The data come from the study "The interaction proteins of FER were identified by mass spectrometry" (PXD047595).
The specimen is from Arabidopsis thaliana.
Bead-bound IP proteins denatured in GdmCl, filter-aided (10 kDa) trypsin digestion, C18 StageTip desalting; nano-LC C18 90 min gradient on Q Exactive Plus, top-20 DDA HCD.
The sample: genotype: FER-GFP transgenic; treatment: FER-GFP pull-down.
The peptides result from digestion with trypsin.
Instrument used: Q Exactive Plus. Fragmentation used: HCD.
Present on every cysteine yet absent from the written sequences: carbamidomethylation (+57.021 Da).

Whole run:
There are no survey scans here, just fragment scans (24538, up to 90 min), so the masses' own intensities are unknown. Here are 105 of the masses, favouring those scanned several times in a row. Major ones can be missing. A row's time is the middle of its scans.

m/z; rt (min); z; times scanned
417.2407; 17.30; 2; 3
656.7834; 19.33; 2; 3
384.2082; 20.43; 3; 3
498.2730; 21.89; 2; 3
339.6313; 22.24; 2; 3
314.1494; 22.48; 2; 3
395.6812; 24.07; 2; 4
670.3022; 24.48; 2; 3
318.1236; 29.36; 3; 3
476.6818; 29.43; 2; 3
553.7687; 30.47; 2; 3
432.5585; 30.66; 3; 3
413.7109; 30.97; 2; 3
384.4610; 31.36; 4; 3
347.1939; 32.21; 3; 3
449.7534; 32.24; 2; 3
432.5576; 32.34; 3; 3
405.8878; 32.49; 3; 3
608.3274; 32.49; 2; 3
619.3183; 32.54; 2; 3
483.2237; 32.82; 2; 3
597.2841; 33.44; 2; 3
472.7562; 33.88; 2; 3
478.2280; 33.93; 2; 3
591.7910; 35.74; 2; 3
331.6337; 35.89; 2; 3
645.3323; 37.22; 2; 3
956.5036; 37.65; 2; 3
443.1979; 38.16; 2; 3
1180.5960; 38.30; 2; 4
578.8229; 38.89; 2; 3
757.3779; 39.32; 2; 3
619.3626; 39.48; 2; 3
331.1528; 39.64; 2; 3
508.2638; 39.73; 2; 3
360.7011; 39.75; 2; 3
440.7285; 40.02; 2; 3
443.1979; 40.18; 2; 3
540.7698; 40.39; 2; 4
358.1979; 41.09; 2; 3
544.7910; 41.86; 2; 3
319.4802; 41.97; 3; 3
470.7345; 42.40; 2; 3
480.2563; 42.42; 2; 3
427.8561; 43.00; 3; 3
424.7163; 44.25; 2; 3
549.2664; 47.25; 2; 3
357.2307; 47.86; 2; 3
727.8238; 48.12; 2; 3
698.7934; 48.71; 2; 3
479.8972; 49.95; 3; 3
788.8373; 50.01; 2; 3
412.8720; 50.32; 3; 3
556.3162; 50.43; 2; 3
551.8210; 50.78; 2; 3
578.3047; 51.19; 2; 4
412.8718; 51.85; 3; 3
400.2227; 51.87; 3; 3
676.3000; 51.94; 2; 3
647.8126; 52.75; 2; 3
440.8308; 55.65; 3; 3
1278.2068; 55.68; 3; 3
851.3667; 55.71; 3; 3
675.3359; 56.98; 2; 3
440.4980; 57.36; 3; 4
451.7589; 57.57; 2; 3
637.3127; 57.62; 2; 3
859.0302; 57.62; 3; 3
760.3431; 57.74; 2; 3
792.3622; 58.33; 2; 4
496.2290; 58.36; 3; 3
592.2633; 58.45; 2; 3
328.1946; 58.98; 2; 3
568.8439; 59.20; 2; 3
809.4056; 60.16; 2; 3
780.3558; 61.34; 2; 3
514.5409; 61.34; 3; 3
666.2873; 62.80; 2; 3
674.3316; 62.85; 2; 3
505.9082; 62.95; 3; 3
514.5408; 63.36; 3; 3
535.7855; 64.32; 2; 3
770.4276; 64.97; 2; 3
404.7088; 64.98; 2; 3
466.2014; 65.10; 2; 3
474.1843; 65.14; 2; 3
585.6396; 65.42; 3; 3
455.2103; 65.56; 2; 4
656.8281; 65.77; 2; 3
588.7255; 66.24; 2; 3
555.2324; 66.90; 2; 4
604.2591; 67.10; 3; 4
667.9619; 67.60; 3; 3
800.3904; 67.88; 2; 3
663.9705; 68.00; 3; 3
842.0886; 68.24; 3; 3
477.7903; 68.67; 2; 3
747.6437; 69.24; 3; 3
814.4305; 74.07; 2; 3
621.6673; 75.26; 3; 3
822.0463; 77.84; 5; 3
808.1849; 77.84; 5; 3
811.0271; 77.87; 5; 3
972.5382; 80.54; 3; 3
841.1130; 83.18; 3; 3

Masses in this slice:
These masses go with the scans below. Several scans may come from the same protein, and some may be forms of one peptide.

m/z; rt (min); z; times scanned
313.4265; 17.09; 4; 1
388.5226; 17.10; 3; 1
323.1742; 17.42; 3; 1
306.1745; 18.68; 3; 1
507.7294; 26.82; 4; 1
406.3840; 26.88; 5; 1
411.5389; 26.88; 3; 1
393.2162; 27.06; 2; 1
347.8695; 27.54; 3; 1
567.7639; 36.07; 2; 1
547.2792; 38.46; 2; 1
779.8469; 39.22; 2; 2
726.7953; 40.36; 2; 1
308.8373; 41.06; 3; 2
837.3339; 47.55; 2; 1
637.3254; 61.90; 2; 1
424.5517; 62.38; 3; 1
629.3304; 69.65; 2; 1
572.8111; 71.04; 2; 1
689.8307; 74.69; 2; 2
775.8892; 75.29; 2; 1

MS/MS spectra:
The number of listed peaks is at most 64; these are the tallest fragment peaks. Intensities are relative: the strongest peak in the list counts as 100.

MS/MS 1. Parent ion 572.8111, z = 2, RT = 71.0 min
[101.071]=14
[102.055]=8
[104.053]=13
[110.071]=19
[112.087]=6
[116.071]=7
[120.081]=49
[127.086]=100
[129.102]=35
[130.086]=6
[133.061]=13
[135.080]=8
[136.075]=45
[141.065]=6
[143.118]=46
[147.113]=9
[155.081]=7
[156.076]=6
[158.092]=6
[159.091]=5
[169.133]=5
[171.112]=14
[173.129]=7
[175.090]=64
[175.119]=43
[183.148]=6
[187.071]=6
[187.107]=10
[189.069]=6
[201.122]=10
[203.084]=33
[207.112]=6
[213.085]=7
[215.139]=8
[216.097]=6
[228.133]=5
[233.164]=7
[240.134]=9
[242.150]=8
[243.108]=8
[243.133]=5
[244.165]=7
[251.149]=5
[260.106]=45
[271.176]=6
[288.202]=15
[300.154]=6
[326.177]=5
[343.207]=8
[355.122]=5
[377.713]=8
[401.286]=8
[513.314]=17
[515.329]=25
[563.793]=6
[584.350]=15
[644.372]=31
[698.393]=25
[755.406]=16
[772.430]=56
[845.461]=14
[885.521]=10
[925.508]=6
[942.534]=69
Candidates:
* AMGLQENLLR - confident
Ions assigned: Q immonium (101.07), E immonium (102.06), M immonium (104.05), R-NH3 immonium (112.09), int GL-CO (143.12), y1-NH3 (158.09), int GL (171.11), a2 (175.09), y1 (175.12), int MG (189.07), b2 (203.08), int NL (228.13), int LQ (242.15), b3 (260.11), y2-NH3 (271.18), y2 (288.20), y6-H2O^2 (377.71), y3 (401.29), y4 (515.33), y5 (644.37), y6-NH3 (755.41), y6 (772.43), y7 (885.52), y8-NH3 (925.51), y8 (942.53)

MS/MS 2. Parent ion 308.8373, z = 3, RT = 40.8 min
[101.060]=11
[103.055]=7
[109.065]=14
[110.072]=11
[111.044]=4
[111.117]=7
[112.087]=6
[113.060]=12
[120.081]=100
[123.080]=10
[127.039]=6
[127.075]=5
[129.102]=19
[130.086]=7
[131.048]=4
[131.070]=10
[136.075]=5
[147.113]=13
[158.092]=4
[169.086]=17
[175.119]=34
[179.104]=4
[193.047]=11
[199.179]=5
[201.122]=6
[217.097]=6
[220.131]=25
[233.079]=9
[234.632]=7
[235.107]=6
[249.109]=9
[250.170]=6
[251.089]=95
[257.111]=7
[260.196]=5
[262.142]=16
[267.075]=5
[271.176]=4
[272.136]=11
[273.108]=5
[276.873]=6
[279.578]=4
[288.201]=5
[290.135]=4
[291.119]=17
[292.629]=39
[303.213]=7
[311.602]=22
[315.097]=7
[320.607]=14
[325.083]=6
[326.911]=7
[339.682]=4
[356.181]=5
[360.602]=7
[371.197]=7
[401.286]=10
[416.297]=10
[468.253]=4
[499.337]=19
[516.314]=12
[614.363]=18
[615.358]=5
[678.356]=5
Candidates:
* VFDM[Oxidation]LKR - confident
Ions assigned: R-NH3 immonium (112.09), F immonium (120.08), y1-NH3 (158.09), y1 (175.12), y2 (303.21), y5^2 (339.68), y3 (416.30), y4-CH4SO (499.34), y5-CH4SO (614.36), y5 (678.36)

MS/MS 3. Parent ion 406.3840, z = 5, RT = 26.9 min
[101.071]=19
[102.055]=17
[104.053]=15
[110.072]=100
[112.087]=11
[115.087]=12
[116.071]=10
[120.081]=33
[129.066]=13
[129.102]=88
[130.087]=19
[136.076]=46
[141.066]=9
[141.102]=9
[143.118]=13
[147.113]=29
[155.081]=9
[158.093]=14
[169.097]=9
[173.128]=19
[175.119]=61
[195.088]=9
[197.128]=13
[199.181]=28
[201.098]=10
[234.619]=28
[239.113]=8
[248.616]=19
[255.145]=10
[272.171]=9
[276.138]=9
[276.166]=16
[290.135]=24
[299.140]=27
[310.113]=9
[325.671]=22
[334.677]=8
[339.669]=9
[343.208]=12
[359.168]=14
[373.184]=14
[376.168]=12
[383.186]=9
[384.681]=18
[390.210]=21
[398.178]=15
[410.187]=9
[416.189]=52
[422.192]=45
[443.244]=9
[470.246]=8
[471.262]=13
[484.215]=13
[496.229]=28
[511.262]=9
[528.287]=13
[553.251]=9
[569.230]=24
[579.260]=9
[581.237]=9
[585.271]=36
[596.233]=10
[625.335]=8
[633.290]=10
Candidates:
* SRDHTVSATHGDMDQNTR - fairly confident
Ions assigned: Q immonium (101.07), M immonium (104.05), H immonium (110.07), R-NH3 immonium (112.09), y1-NH3 (158.09), y1 (175.12), b4^2 (248.62), y2 (276.17), b5-H2O^2 (290.14), b5^2 (299.14), int HGD (310.11), b6-H2O^2 (339.67), b3 (359.17), y3-NH3 (373.18), b7-H2O^2 (383.19), y3 (390.21), b12^3 (422.19), b4 (496.23), b5-H2O (579.26), y5 (633.29)

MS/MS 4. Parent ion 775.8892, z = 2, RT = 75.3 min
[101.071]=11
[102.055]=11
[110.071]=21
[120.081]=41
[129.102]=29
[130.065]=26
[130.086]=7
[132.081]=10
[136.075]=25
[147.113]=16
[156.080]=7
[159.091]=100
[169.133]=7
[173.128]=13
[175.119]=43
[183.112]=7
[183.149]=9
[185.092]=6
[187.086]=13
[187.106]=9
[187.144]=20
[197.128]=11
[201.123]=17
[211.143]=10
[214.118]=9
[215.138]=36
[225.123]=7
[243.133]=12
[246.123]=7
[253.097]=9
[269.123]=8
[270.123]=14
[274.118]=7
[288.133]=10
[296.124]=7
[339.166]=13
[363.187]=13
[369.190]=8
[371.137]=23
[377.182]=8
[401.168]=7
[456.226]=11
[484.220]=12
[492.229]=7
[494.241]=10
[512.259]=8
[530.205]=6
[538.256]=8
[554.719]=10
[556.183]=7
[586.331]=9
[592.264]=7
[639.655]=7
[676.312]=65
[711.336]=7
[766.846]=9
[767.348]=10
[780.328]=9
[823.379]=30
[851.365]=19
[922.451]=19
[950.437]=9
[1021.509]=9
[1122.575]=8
Candidates:
* ELWTVVFPSESEK - confident
Ions assigned: a1 (102.06), F immonium (120.08), y1-H2O (129.10), y1-NH3 (130.09), y1 (147.11), W immonium (159.09), int TV-CO (173.13), int TV-H2O (183.11), int PS (185.09), int TV (201.12), a2 (215.14), b2-H2O (225.12), b2 (243.13), int WT-H2O (270.12), int WT (288.13), y3 (363.19), int PSES (401.17), y4 (492.23), int PSESE (530.21), y6 (676.31), y7 (823.38), y8 (922.45), y9 (1021.51), y10 (1122.58)

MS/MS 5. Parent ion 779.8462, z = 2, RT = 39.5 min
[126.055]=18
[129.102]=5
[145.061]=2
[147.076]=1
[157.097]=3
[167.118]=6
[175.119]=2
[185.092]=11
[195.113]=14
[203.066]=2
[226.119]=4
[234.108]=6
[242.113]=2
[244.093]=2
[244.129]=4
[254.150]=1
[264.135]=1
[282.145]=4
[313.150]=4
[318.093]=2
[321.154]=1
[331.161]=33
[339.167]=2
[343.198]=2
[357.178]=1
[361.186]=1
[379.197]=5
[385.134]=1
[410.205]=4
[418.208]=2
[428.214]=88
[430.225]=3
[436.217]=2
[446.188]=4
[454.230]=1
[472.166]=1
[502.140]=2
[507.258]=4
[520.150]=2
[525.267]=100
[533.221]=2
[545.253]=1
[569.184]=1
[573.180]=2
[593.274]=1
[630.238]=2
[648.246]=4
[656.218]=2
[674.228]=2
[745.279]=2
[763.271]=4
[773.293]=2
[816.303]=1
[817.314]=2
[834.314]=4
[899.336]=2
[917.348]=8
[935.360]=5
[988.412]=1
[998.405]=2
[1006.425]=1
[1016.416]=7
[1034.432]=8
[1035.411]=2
Candidates:
* DKSDSDDATVPPPSGA - confident
Ions assigned: int SG (145.06), y2 (147.08), int PS-CO (157.10), int PP-CO (167.12), int PS (185.09), int PP (195.11), int SD (203.07), b2-H2O (226.12), y3 (234.11), int PSG (242.11), b2 (244.13), int PPS-H2O (264.14), int PPS (282.15), b3-H2O (313.15), int DSD (318.09), b3 (331.16), int PPSG (339.17), int PPPS (379.20), y5-H2O (410.21), y5 (428.21), int PPPSG (436.22), b4 (446.19), y6-H2O (507.26), y6 (525.27), b5 (533.22), b6-H2O (630.24), b6 (648.25), b7 (763.27), b8-H2O (816.30), b8 (834.31), b9-H2O (917.35), b9 (935.36), b10-H2O (1016.42), b10 (1034.43)

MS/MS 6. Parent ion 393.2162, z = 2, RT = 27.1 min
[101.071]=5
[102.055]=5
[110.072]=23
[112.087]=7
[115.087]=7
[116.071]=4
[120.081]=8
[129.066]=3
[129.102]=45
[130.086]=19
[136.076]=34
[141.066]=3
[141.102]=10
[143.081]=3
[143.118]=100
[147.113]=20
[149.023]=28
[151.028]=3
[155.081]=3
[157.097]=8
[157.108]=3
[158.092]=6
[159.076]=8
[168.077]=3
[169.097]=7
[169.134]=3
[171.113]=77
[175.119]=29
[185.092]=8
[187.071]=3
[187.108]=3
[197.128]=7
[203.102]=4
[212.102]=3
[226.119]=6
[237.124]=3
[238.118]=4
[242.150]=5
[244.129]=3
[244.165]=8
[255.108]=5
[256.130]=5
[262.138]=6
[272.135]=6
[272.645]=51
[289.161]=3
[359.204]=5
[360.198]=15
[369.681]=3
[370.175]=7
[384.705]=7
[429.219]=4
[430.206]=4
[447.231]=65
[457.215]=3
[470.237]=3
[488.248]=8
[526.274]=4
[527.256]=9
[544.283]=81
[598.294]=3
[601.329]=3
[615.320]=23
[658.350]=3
Candidates:
* GLAPSANR - confident
Ions assigned: R-NH3 immonium (112.09), int SA-H2O (141.07), int AP-CO (141.10), a2 (143.12), int PS-CO (157.10), y1-H2O (157.11), y1-NH3 (158.09), int SA (159.08), int AP (169.10), b2 (171.11), y1 (175.12), int PS (185.09), int APS-H2O (238.12), b3 (242.15), int APS (256.13), y2-NH3 (272.14), y5^2 (272.65), y2 (289.16), y3 (360.20), parent-NH3^2 (384.71), y4-H2O (429.22), y4-NH3 (430.21), y4 (447.23), y5-H2O (526.27), y5-NH3 (527.26), y5 (544.28), y6-NH3 (598.29), y6 (615.32)

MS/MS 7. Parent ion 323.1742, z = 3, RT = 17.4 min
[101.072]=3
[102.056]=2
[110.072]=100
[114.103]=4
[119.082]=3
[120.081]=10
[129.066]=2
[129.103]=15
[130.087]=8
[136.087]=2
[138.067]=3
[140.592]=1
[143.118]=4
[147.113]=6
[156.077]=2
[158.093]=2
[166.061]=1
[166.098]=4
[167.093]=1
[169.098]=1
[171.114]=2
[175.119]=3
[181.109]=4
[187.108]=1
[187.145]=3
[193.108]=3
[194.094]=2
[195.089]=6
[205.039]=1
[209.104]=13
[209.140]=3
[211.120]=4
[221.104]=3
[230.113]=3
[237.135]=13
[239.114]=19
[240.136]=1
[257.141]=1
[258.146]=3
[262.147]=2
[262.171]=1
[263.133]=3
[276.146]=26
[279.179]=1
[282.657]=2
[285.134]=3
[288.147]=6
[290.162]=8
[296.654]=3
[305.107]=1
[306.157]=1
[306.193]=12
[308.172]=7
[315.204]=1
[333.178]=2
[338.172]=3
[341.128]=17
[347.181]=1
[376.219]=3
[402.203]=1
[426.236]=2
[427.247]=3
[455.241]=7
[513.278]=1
Candidates:
* HAVFHTQK - confident
Ions assigned: Q immonium (101.07), H immonium (110.07), F immonium (120.08), y1-H2O (129.10), y1-NH3 (130.09), int AV-CO (143.12), y1 (147.11), int AV (171.11), a2 (181.11), b2 (209.10), int HT-CO (211.12), int HT-H2O (221.10), int TQ (230.11), int HT (239.11), y4^2 (257.14), y2-NH3 (258.15), int FH (285.13), b3-H2O (290.16), b5^2 (296.65), b3 (308.17), b6-H2O^2 (338.17), b6^2 (347.18), y3 (376.22), b7-H2O^2 (402.20), a4 (427.25), b4 (455.24), y4 (513.28)

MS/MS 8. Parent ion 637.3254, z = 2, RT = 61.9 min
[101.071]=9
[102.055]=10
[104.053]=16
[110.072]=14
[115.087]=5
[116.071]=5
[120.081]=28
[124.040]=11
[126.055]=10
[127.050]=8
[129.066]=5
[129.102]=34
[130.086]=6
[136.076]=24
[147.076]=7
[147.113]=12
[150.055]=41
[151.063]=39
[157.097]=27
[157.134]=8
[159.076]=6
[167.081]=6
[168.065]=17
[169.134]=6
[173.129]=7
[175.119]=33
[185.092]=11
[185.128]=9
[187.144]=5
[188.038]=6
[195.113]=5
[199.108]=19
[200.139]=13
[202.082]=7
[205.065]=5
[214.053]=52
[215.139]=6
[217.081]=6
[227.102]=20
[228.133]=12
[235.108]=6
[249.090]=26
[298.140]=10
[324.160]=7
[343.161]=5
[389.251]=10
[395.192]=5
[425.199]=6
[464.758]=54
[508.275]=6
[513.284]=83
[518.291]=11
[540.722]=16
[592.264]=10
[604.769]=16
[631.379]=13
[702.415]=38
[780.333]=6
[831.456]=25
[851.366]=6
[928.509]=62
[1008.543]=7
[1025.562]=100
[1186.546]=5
Candidates:
* TM[Oxidation]PPEALEITR - confident
Ions assigned: E immonium (102.06), M immonium (104.05), int AL-CO (157.13), y1 (175.12), b2-CH4SO (185.09), int AL (185.13), int IT-CO (187.14), int PP (195.11), int PE-CO (199.11), int IT (215.14), int PE (227.10), b2 (249.09), int PEA (298.14), y3 (389.25), int PPEA (395.19), y8^2 (464.76), int PPEAL (508.28), y9^2 (513.28), y4 (518.29), y5 (631.38), y6 (702.42), y7 (831.46), y8 (928.51), y9-NH3 (1008.54), y9 (1025.56)

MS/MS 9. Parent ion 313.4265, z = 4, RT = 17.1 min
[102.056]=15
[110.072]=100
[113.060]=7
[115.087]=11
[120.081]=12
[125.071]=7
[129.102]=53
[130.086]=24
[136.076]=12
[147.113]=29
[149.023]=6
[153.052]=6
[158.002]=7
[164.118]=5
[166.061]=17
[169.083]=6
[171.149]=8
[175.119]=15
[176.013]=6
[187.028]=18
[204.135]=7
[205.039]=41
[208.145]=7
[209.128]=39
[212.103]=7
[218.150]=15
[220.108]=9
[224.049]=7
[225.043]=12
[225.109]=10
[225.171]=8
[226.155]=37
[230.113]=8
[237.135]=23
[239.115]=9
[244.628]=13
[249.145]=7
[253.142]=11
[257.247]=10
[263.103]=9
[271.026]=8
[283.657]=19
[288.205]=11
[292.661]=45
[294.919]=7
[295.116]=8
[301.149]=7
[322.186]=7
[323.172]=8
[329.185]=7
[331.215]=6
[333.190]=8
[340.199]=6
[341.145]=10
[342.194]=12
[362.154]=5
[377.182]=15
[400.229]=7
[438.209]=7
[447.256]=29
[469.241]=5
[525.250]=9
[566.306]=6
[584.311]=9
Candidates:
* KPNEVVHTQAK - confident
Ions assigned: E immonium (102.06), H immonium (110.07), y1-H2O (129.10), y1-NH3 (130.09), y1 (147.11), b2-H2O (208.15), b2-NH3 (209.13), int PN (212.10), y2 (218.15), b2 (226.16), int TQ (230.11), int VH (237.14), int HT (239.12), y5-H2O^2 (283.66), y5^2 (292.66), int TQA (301.15), b3-H2O (322.19), b3-NH3 (323.17), y3-NH3 (329.19), y6-H2O^2 (333.19), b3 (340.20), int PNE (341.15), y6^2 (342.19), int HTQA (438.21), y4 (447.26), b4 (469.24), y5-H2O (566.31), y5 (584.31)

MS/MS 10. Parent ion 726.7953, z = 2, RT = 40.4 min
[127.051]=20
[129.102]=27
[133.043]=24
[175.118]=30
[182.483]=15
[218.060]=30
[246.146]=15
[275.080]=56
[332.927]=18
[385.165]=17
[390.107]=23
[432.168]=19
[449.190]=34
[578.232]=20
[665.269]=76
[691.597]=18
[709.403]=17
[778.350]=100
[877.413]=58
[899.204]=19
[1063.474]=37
Candidates:
* CGGDGEVISENCR - confident
Ions assigned: a1 (133.04), y1 (175.12), b2 (218.06), b3 (275.08), b4 (390.11), y3-NH3 (432.17), y3 (449.19), y4 (578.23), y5 (665.27), y6 (778.35), y7 (877.41), y9 (1063.47)

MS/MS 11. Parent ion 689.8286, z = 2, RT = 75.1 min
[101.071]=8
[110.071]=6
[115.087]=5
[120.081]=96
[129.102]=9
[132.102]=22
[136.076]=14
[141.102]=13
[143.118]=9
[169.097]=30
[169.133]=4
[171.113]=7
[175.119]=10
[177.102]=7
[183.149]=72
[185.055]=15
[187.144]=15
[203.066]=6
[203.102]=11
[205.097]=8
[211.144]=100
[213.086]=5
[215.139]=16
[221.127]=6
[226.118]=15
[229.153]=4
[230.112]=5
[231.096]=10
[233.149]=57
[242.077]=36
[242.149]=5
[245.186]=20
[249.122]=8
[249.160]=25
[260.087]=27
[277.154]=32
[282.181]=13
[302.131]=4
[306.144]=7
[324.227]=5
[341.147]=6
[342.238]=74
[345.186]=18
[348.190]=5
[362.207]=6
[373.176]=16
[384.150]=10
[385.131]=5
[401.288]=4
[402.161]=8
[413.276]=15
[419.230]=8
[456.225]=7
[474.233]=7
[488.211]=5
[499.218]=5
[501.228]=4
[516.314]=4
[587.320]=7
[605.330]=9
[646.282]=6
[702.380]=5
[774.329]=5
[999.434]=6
Candidates:
* DSGLQTGDPAGFTL - confident
Ions assigned: Q immonium (101.07), F immonium (120.08), y1 (132.10), b2-H2O (185.06), b2 (203.07), y2-H2O (215.14), int PAG (226.12), y2 (233.15), b3-H2O (242.08), b3 (260.09), int GFT (306.14), int GDPA (341.15), y3-H2O (362.21), int QTGD (402.16), y4-H2O (419.23), int PAGFT (474.23), b5 (501.23), y6-H2O (587.32), y6 (605.33), b8 (774.33), b11 (999.43)

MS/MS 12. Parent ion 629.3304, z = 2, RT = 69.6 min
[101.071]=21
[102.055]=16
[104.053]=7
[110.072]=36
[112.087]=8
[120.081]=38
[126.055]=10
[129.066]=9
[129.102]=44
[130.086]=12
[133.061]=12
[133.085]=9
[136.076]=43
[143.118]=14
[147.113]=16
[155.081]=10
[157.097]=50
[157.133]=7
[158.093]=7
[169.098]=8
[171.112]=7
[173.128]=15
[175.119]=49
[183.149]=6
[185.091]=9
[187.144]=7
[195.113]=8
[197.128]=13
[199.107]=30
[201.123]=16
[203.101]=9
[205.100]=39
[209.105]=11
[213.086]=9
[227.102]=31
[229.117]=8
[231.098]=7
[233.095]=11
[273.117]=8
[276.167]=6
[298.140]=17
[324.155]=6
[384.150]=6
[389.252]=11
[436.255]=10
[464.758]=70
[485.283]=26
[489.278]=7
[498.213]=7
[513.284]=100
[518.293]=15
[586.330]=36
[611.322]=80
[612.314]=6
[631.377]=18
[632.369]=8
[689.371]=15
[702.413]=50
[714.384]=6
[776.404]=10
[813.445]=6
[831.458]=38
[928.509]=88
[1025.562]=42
Against scan 8, the neutral mass is about 15.99 Da lighter. The peaks in common include scan 8's y4, y5, y6, y7, y8, y8^2, y9 and y9^2. Shifted by that mass: that scan's b2 to 233.10.
Candidates:
* TMPPEALEITR - confident
Ions assigned: E immonium (102.06), M immonium (104.05), R-NH3 immonium (112.09), y1-NH3 (158.09), y1 (175.12), int PP (195.11), int PE-CO (199.11), a2 (205.10), int PE (227.10), b2 (233.10), y2 (276.17), int PEA (298.14), int PPE (324.16), y3 (389.25), y8^2 (464.76), y9^2 (513.28), y4 (518.29), y5 (631.38), y6 (702.41), y7-H2O (813.45), y7 (831.46), y8 (928.51), y9 (1025.56)

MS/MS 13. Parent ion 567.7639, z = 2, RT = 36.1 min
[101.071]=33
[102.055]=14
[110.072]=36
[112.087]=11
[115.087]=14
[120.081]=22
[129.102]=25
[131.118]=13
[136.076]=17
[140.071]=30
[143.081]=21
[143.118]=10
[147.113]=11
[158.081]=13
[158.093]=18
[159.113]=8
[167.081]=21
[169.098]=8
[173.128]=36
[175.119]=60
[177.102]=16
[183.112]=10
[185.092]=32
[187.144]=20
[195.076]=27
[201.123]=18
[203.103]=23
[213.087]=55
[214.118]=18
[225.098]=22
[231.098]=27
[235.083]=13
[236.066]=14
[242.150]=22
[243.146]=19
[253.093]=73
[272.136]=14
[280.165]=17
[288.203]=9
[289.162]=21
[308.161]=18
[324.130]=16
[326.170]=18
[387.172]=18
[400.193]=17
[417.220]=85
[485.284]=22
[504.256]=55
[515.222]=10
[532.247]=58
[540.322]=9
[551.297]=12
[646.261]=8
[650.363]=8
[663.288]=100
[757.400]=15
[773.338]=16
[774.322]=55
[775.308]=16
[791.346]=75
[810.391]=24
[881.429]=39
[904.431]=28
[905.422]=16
Candidates:
* ETIQMDQNR - confident
Ions assigned: Q immonium (101.07), a1 (102.06), R-NH3 immonium (112.09), y1-NH3 (158.09), y1 (175.12), a2 (203.10), b2-H2O (213.09), b2 (231.10), int IQ (242.15), y2-NH3 (272.14), y2 (289.16), b3-H2O (326.17), y6-H2O^2 (387.17), y3-NH3 (400.19), y3 (417.22), y4-NH3 (515.22), y4 (532.25), y5-NH3 (646.26), y5 (663.29), y6-H2O (773.34), y6-NH3 (774.32), y6 (791.35), y7 (904.43)
Likely also present: DHACVVGGYR/2 at m/z 567.26, with b2 (253.09), b3 (324.13), y5 (551.30), y6 (650.36), y7 (810.39), y8 (881.43)

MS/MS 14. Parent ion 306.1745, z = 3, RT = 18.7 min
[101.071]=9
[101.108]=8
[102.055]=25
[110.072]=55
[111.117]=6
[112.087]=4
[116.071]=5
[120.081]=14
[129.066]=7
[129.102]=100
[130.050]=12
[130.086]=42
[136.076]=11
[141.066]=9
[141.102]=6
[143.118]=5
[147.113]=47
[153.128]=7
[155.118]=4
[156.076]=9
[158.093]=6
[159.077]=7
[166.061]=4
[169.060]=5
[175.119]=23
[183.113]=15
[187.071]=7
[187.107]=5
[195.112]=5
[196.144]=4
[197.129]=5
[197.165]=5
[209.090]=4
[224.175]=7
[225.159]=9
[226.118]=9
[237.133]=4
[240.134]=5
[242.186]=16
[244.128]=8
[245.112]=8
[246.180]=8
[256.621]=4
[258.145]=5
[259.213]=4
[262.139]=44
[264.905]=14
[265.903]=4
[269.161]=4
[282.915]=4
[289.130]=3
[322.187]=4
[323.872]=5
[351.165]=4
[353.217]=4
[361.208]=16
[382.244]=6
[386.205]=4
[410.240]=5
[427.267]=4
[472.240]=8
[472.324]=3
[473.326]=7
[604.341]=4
Candidates:
* KLQGEVDK - confident
Ions assigned: Q immonium (101.07), a1 (101.11), E immonium (102.06), y1-H2O (129.10), y1-NH3 (130.09), y1 (147.11), b2-H2O (224.18), b2-NH3 (225.16), b2 (242.19), y2-H2O (244.13), y2-NH3 (245.11), y2 (262.14), b3-NH3 (353.22), y3 (361.21), b4-NH3 (410.24), b4 (427.27), y4-H2O (472.24)

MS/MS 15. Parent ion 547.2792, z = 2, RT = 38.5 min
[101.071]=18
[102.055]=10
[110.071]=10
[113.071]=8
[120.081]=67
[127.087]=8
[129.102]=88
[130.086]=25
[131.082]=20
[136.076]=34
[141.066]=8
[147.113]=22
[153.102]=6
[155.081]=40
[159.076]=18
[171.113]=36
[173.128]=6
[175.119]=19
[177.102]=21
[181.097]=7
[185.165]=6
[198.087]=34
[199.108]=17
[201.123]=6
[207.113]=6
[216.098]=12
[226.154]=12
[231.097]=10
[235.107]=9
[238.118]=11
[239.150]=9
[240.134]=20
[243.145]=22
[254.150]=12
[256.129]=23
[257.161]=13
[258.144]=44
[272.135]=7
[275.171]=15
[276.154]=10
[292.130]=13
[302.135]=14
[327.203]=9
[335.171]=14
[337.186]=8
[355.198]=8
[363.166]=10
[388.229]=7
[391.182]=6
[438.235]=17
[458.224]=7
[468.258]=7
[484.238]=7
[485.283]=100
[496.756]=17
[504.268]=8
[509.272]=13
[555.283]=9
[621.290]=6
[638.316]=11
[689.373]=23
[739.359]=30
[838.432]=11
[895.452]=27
Candidates:
* TPGVTEAYQK - confident
Ions assigned: Q immonium (101.07), E immonium (102.06), y1-H2O (129.10), y1-NH3 (130.09), Y immonium (136.08), y1 (147.11), a2 (171.11), b2-H2O (181.10), b2 (199.11), b3-H2O (238.12), int PGV (254.15), b3 (256.13), y2-H2O (257.16), y2-NH3 (258.14), y2 (275.17), int TEA (302.14), a4 (327.20), b4-H2O (337.19), b4 (355.20), int AYQ (363.17), y3 (438.24), int PGVTE (484.24), y9^2 (496.76), y4 (509.27), y5-NH3 (621.29), y5 (638.32), y6 (739.36), y7 (838.43), y8 (895.45)

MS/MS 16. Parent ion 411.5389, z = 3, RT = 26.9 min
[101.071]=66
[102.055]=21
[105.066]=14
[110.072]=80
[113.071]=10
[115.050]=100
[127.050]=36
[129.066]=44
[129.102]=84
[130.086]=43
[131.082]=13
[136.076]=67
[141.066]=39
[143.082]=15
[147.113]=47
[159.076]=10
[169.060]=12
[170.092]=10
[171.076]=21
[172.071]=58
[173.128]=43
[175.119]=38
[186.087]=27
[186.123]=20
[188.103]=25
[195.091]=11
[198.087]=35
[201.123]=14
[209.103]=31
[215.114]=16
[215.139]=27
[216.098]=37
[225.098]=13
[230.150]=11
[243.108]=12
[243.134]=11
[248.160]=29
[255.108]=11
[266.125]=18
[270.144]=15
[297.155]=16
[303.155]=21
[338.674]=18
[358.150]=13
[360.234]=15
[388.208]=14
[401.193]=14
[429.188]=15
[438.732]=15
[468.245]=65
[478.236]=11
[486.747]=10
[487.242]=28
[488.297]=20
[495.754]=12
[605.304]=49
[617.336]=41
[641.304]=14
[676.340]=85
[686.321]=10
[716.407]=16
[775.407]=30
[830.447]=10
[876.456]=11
Candidates:
* GGGANTVAHGYTK - confident
Ions assigned: int GA-CO (101.07), H immonium (110.07), b2 (115.05), int GA (129.07), y1-H2O (129.10), y1-NH3 (130.09), Y immonium (136.08), y1 (147.11), b3 (172.07), int TV-CO (173.13), int AN (186.09), int NT-CO (188.10), int NT-H2O (198.09), int TV (201.12), int AH (209.10), a4 (215.11), int NT (216.10), b4-H2O (225.10), y2-H2O (230.15), b4 (243.11), y2 (248.16), int AHG (266.13), y5^2 (303.16), y6^2 (338.67), int HGY (358.15), y7^2 (388.21), int AHGY (429.19), y8^2 (438.73), y4 (468.25), y9-H2O^2 (486.75), y9-NH3^2 (487.24), y9^2 (495.75), y5 (605.30), y6 (676.34), y7 (775.41), y8 (876.46)

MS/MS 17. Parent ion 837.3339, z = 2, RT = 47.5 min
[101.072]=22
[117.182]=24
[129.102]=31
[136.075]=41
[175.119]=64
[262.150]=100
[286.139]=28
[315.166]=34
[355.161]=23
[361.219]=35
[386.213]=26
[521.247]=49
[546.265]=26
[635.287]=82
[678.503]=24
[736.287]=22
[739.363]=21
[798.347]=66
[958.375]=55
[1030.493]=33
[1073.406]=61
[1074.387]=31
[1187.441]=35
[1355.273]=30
Candidates:
* GDLSNNDCYNCVSR - confident
Ions assigned: Y immonium (136.08), y1 (175.12), y2 (262.15), b3 (286.14), int LSN (315.17), b4-H2O (355.16), y3 (361.22), y4 (521.25), y5 (635.29), y6 (798.35), y7 (958.38), y8 (1073.41), y9 (1187.44)

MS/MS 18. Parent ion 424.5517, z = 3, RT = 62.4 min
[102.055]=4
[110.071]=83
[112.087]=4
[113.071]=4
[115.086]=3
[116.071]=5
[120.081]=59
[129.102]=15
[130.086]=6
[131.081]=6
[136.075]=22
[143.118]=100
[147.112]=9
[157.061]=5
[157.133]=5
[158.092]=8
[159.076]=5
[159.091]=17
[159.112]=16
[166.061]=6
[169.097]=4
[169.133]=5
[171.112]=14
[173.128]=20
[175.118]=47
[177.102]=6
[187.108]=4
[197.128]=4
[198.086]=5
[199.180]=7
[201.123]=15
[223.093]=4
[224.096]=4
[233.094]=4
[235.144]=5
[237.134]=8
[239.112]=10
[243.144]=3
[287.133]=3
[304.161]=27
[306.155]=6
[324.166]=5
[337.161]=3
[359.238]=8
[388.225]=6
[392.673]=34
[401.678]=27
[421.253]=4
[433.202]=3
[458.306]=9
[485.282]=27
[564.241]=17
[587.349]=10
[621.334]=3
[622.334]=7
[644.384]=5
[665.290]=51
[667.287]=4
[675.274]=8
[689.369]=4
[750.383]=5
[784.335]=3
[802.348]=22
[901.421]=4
Candidates:
* GLLSVHTMEER - confident
Ions assigned: E immonium (102.06), H immonium (110.07), R-NH3 immonium (112.09), a2 (143.12), y1-NH3 (158.09), int SV-CO (159.11), int SV-H2O (169.10), b2 (171.11), int LS-CO (173.13), y1 (175.12), int SV (187.11), int LS (201.12), int TM (233.09), int VH (237.13), int HT (239.11), y2-NH3 (287.13), y2 (304.16), int SVH-H2O (306.16), int SVH (324.17), y6-H2O^2 (392.67), y6^2 (401.68), y3 (433.20), y4 (564.24), y5 (665.29), y6-H2O (784.34), y6 (802.35), y7 (901.42)

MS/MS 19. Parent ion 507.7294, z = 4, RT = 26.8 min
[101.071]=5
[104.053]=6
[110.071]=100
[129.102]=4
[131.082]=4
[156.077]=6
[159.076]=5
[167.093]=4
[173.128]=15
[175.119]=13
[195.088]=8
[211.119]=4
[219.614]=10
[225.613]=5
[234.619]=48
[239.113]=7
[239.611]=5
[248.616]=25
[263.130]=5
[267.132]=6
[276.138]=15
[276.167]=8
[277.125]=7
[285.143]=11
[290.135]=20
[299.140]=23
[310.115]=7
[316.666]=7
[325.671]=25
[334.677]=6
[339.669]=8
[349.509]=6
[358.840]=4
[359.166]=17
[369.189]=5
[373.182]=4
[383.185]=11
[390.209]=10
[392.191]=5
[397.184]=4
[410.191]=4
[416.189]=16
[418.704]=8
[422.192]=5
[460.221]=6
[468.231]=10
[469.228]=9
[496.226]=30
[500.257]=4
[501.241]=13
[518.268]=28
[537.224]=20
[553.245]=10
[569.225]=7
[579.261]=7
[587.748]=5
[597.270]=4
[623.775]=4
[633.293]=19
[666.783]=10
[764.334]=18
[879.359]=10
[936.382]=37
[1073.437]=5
Same neutral mass as scan 3, in a different charge state and at about the same time. Recurring here: that scan's b4, b4^2, b5^2, b12^3, y1, y2, y3 and y5.
Candidates:
* SRDHTVSATHGDMDQNTR - confident
Ions assigned: Q immonium (101.07), M immonium (104.05), H immonium (110.07), int SA-CO (131.08), int SA (159.08), int HG-CO (167.09), y1 (175.12), int HG (195.09), int HT-CO (211.12), int HT (239.11), b4-H2O^2 (239.61), b4^2 (248.62), y2 (276.17), b5-H2O^2 (290.14), b5^2 (299.14), int HGD (310.12), b6-H2O^2 (339.67), b3 (359.17), y3-NH3 (373.18), b7-H2O^2 (383.19), y3 (390.21), b7^2 (392.19), int SATH (397.18), b8-H2O^2 (418.70), b12^3 (422.19), a4 (468.23), b9-H2O^2 (469.23), b4 (496.23), y4-H2O (500.26), y4-NH3 (501.24), y4 (518.27), y9^2 (537.22), b5-H2O (579.26), y10^2 (587.75), b5 (597.27), b12-H2O^2 (623.78), y5 (633.29), y12^2 (666.78), y6 (764.33), y7 (879.36), y8 (936.38), y9 (1073.44)

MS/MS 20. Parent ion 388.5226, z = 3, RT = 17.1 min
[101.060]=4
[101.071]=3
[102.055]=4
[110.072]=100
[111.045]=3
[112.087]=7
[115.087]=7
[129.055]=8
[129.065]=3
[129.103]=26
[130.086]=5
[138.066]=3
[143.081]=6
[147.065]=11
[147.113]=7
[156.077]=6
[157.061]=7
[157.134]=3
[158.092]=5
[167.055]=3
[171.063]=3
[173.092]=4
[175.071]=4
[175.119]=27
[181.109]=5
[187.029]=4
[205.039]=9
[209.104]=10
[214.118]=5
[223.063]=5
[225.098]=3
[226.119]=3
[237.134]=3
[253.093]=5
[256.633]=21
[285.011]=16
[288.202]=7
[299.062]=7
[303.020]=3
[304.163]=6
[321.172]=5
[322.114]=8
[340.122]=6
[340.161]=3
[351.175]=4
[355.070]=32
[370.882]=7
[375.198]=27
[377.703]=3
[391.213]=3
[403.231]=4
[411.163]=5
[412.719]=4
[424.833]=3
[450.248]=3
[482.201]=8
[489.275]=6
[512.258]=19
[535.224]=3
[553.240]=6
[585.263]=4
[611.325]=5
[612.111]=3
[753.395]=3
Candidates:
* SDHAAAVHAER - confident
Ions assigned: E immonium (102.06), H immonium (110.07), R-NH3 immonium (112.09), int AA-CO (115.09), int AA (143.08), y1-NH3 (158.09), a2 (175.07), y1 (175.12), int HA-CO (181.11), int HA (209.10), int AAA (214.12), int DH-CO (225.10), int VH (237.13), int DH (253.09), y4^2 (256.63), y2 (304.16), y9^3 (321.17), b3-H2O (322.11), b3 (340.12), int HAAA (351.18), y3 (375.20), b4 (411.16), y8^2 (412.72), b5 (482.20), y4 (512.26), b6-H2O (535.22), b6 (553.24), y5 (611.33), y7 (753.40)

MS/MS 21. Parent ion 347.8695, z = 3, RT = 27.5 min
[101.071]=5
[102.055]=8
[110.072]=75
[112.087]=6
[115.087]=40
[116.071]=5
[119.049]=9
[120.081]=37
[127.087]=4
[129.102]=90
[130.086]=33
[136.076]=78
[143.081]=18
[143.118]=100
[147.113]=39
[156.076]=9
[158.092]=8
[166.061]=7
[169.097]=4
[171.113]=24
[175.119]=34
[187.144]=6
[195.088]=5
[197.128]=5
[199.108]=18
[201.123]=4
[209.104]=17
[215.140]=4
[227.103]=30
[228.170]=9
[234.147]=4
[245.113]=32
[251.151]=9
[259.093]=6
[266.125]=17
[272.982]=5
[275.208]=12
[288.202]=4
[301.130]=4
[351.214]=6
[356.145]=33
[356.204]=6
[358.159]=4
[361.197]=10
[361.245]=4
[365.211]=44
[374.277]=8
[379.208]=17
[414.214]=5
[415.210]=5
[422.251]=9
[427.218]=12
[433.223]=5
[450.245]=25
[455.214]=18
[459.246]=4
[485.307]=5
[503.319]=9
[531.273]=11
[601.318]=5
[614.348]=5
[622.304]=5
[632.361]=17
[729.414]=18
Candidates:
* AVAAPEEVKK - confident
Ions assigned: E immonium (102.06), y1-H2O (129.10), y1-NH3 (130.09), a2 (143.12), y1 (147.11), b2 (171.11), y2 (275.21), int PEE (356.15), y6-H2O^2 (356.20), int EEV (358.16), y6^2 (365.21), y3 (374.28), int PEEV (455.21), y4-H2O (485.31), y4 (503.32), y5-H2O (614.35), y5 (632.36), y6 (729.41)

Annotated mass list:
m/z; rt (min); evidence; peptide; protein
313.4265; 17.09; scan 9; KPNEVVHTQAK; ER membrane protein complex subunit 1 (A0A7G2FBW7)
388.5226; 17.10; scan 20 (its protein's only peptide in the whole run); SDHAAAVHAER; ACBP4 (or a close relative) (rests on one peptide)
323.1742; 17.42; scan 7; HAVFHTQK; ER membrane protein complex subunit 1 (A0A7G2FBW7)
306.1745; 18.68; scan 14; KLQGEVDK; CAC3
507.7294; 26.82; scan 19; SRDHTVSATHGDMDQNTR; EIF4A1 (or a close relative)
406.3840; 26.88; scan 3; SRDHTVSATHGDMDQNTR; EIF4A1 (or a close relative)
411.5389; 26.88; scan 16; GGGANTVAHGYTK; PIP1-1 (or a close relative)
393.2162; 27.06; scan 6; GLAPSANR; PSAK
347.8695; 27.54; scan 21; AVAAPEEVKK; RPS8A
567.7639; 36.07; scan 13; ETIQMDQNR; ER membrane protein complex subunit 1 (A0A7G2FBW7)
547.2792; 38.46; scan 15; TPGVTEAYQK; CAC3
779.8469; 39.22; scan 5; DKSDSDDATVPPPSGA; OEP6
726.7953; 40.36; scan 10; CGGDGEVISENCR; hypothetical protein (A0A7G2E8T0)
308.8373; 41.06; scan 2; VFDM[Oxidation]LKR; EIF4A1
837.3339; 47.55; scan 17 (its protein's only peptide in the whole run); GDLSNNDCYNCVSR; PDLP3 (rests on one peptide)
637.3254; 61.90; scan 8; TM[Oxidation]PPEALEITR; EIF4A1 (or a close relative)
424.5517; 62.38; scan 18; GLLSVHTMEER; CobW C-terminal domain-containing protein (A0A654ESB2)
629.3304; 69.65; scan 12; TMPPEALEITR; EIF4A1 (or a close relative)
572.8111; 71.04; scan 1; AMGLQENLLR; EIF4A1 (or a close relative)
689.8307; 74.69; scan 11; DSGLQTGDPAGFTL; PSAK
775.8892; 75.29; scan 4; ELWTVVFPSESEK; ER membrane protein complex subunit 1 (A0A7G2FBW7)

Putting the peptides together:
- Scans 1, 2, 3, 8, 12 and 19: 4 peptides of Eukaryotic initiation factor 4A-1 (EIF4A1, P41376). These scans cover residues 43-52, 168-174, 221-231 and 300-317 of its 412 residues. 3 of the peptides could also come from a close relative.
- Scans 4, 7, 9 and 13: 4 peptides of ER membrane protein complex subunit 1 (AT9943_LOCUS18901, A0A7G2FBW7). These scans cover residues 593-600, 907-915, 1215-1227 and 1235-1245 of its 1533 residues.
- Scans 6 and 11: 2 peptides of Photosystem I reaction center subunit psaK, chloroplastic (PSAK, Q9SUI5). These scans cover residues 71-78 and 90-103 of its 130 residues.
- Scans 14 and 15: 2 peptides of Acetyl-coenzyme A carboxylase carboxyl transferase subunit alpha, chloroplastic (CAC3, Q9LD43). These scans cover residues 434-441 and 689-698 of its 769 residues.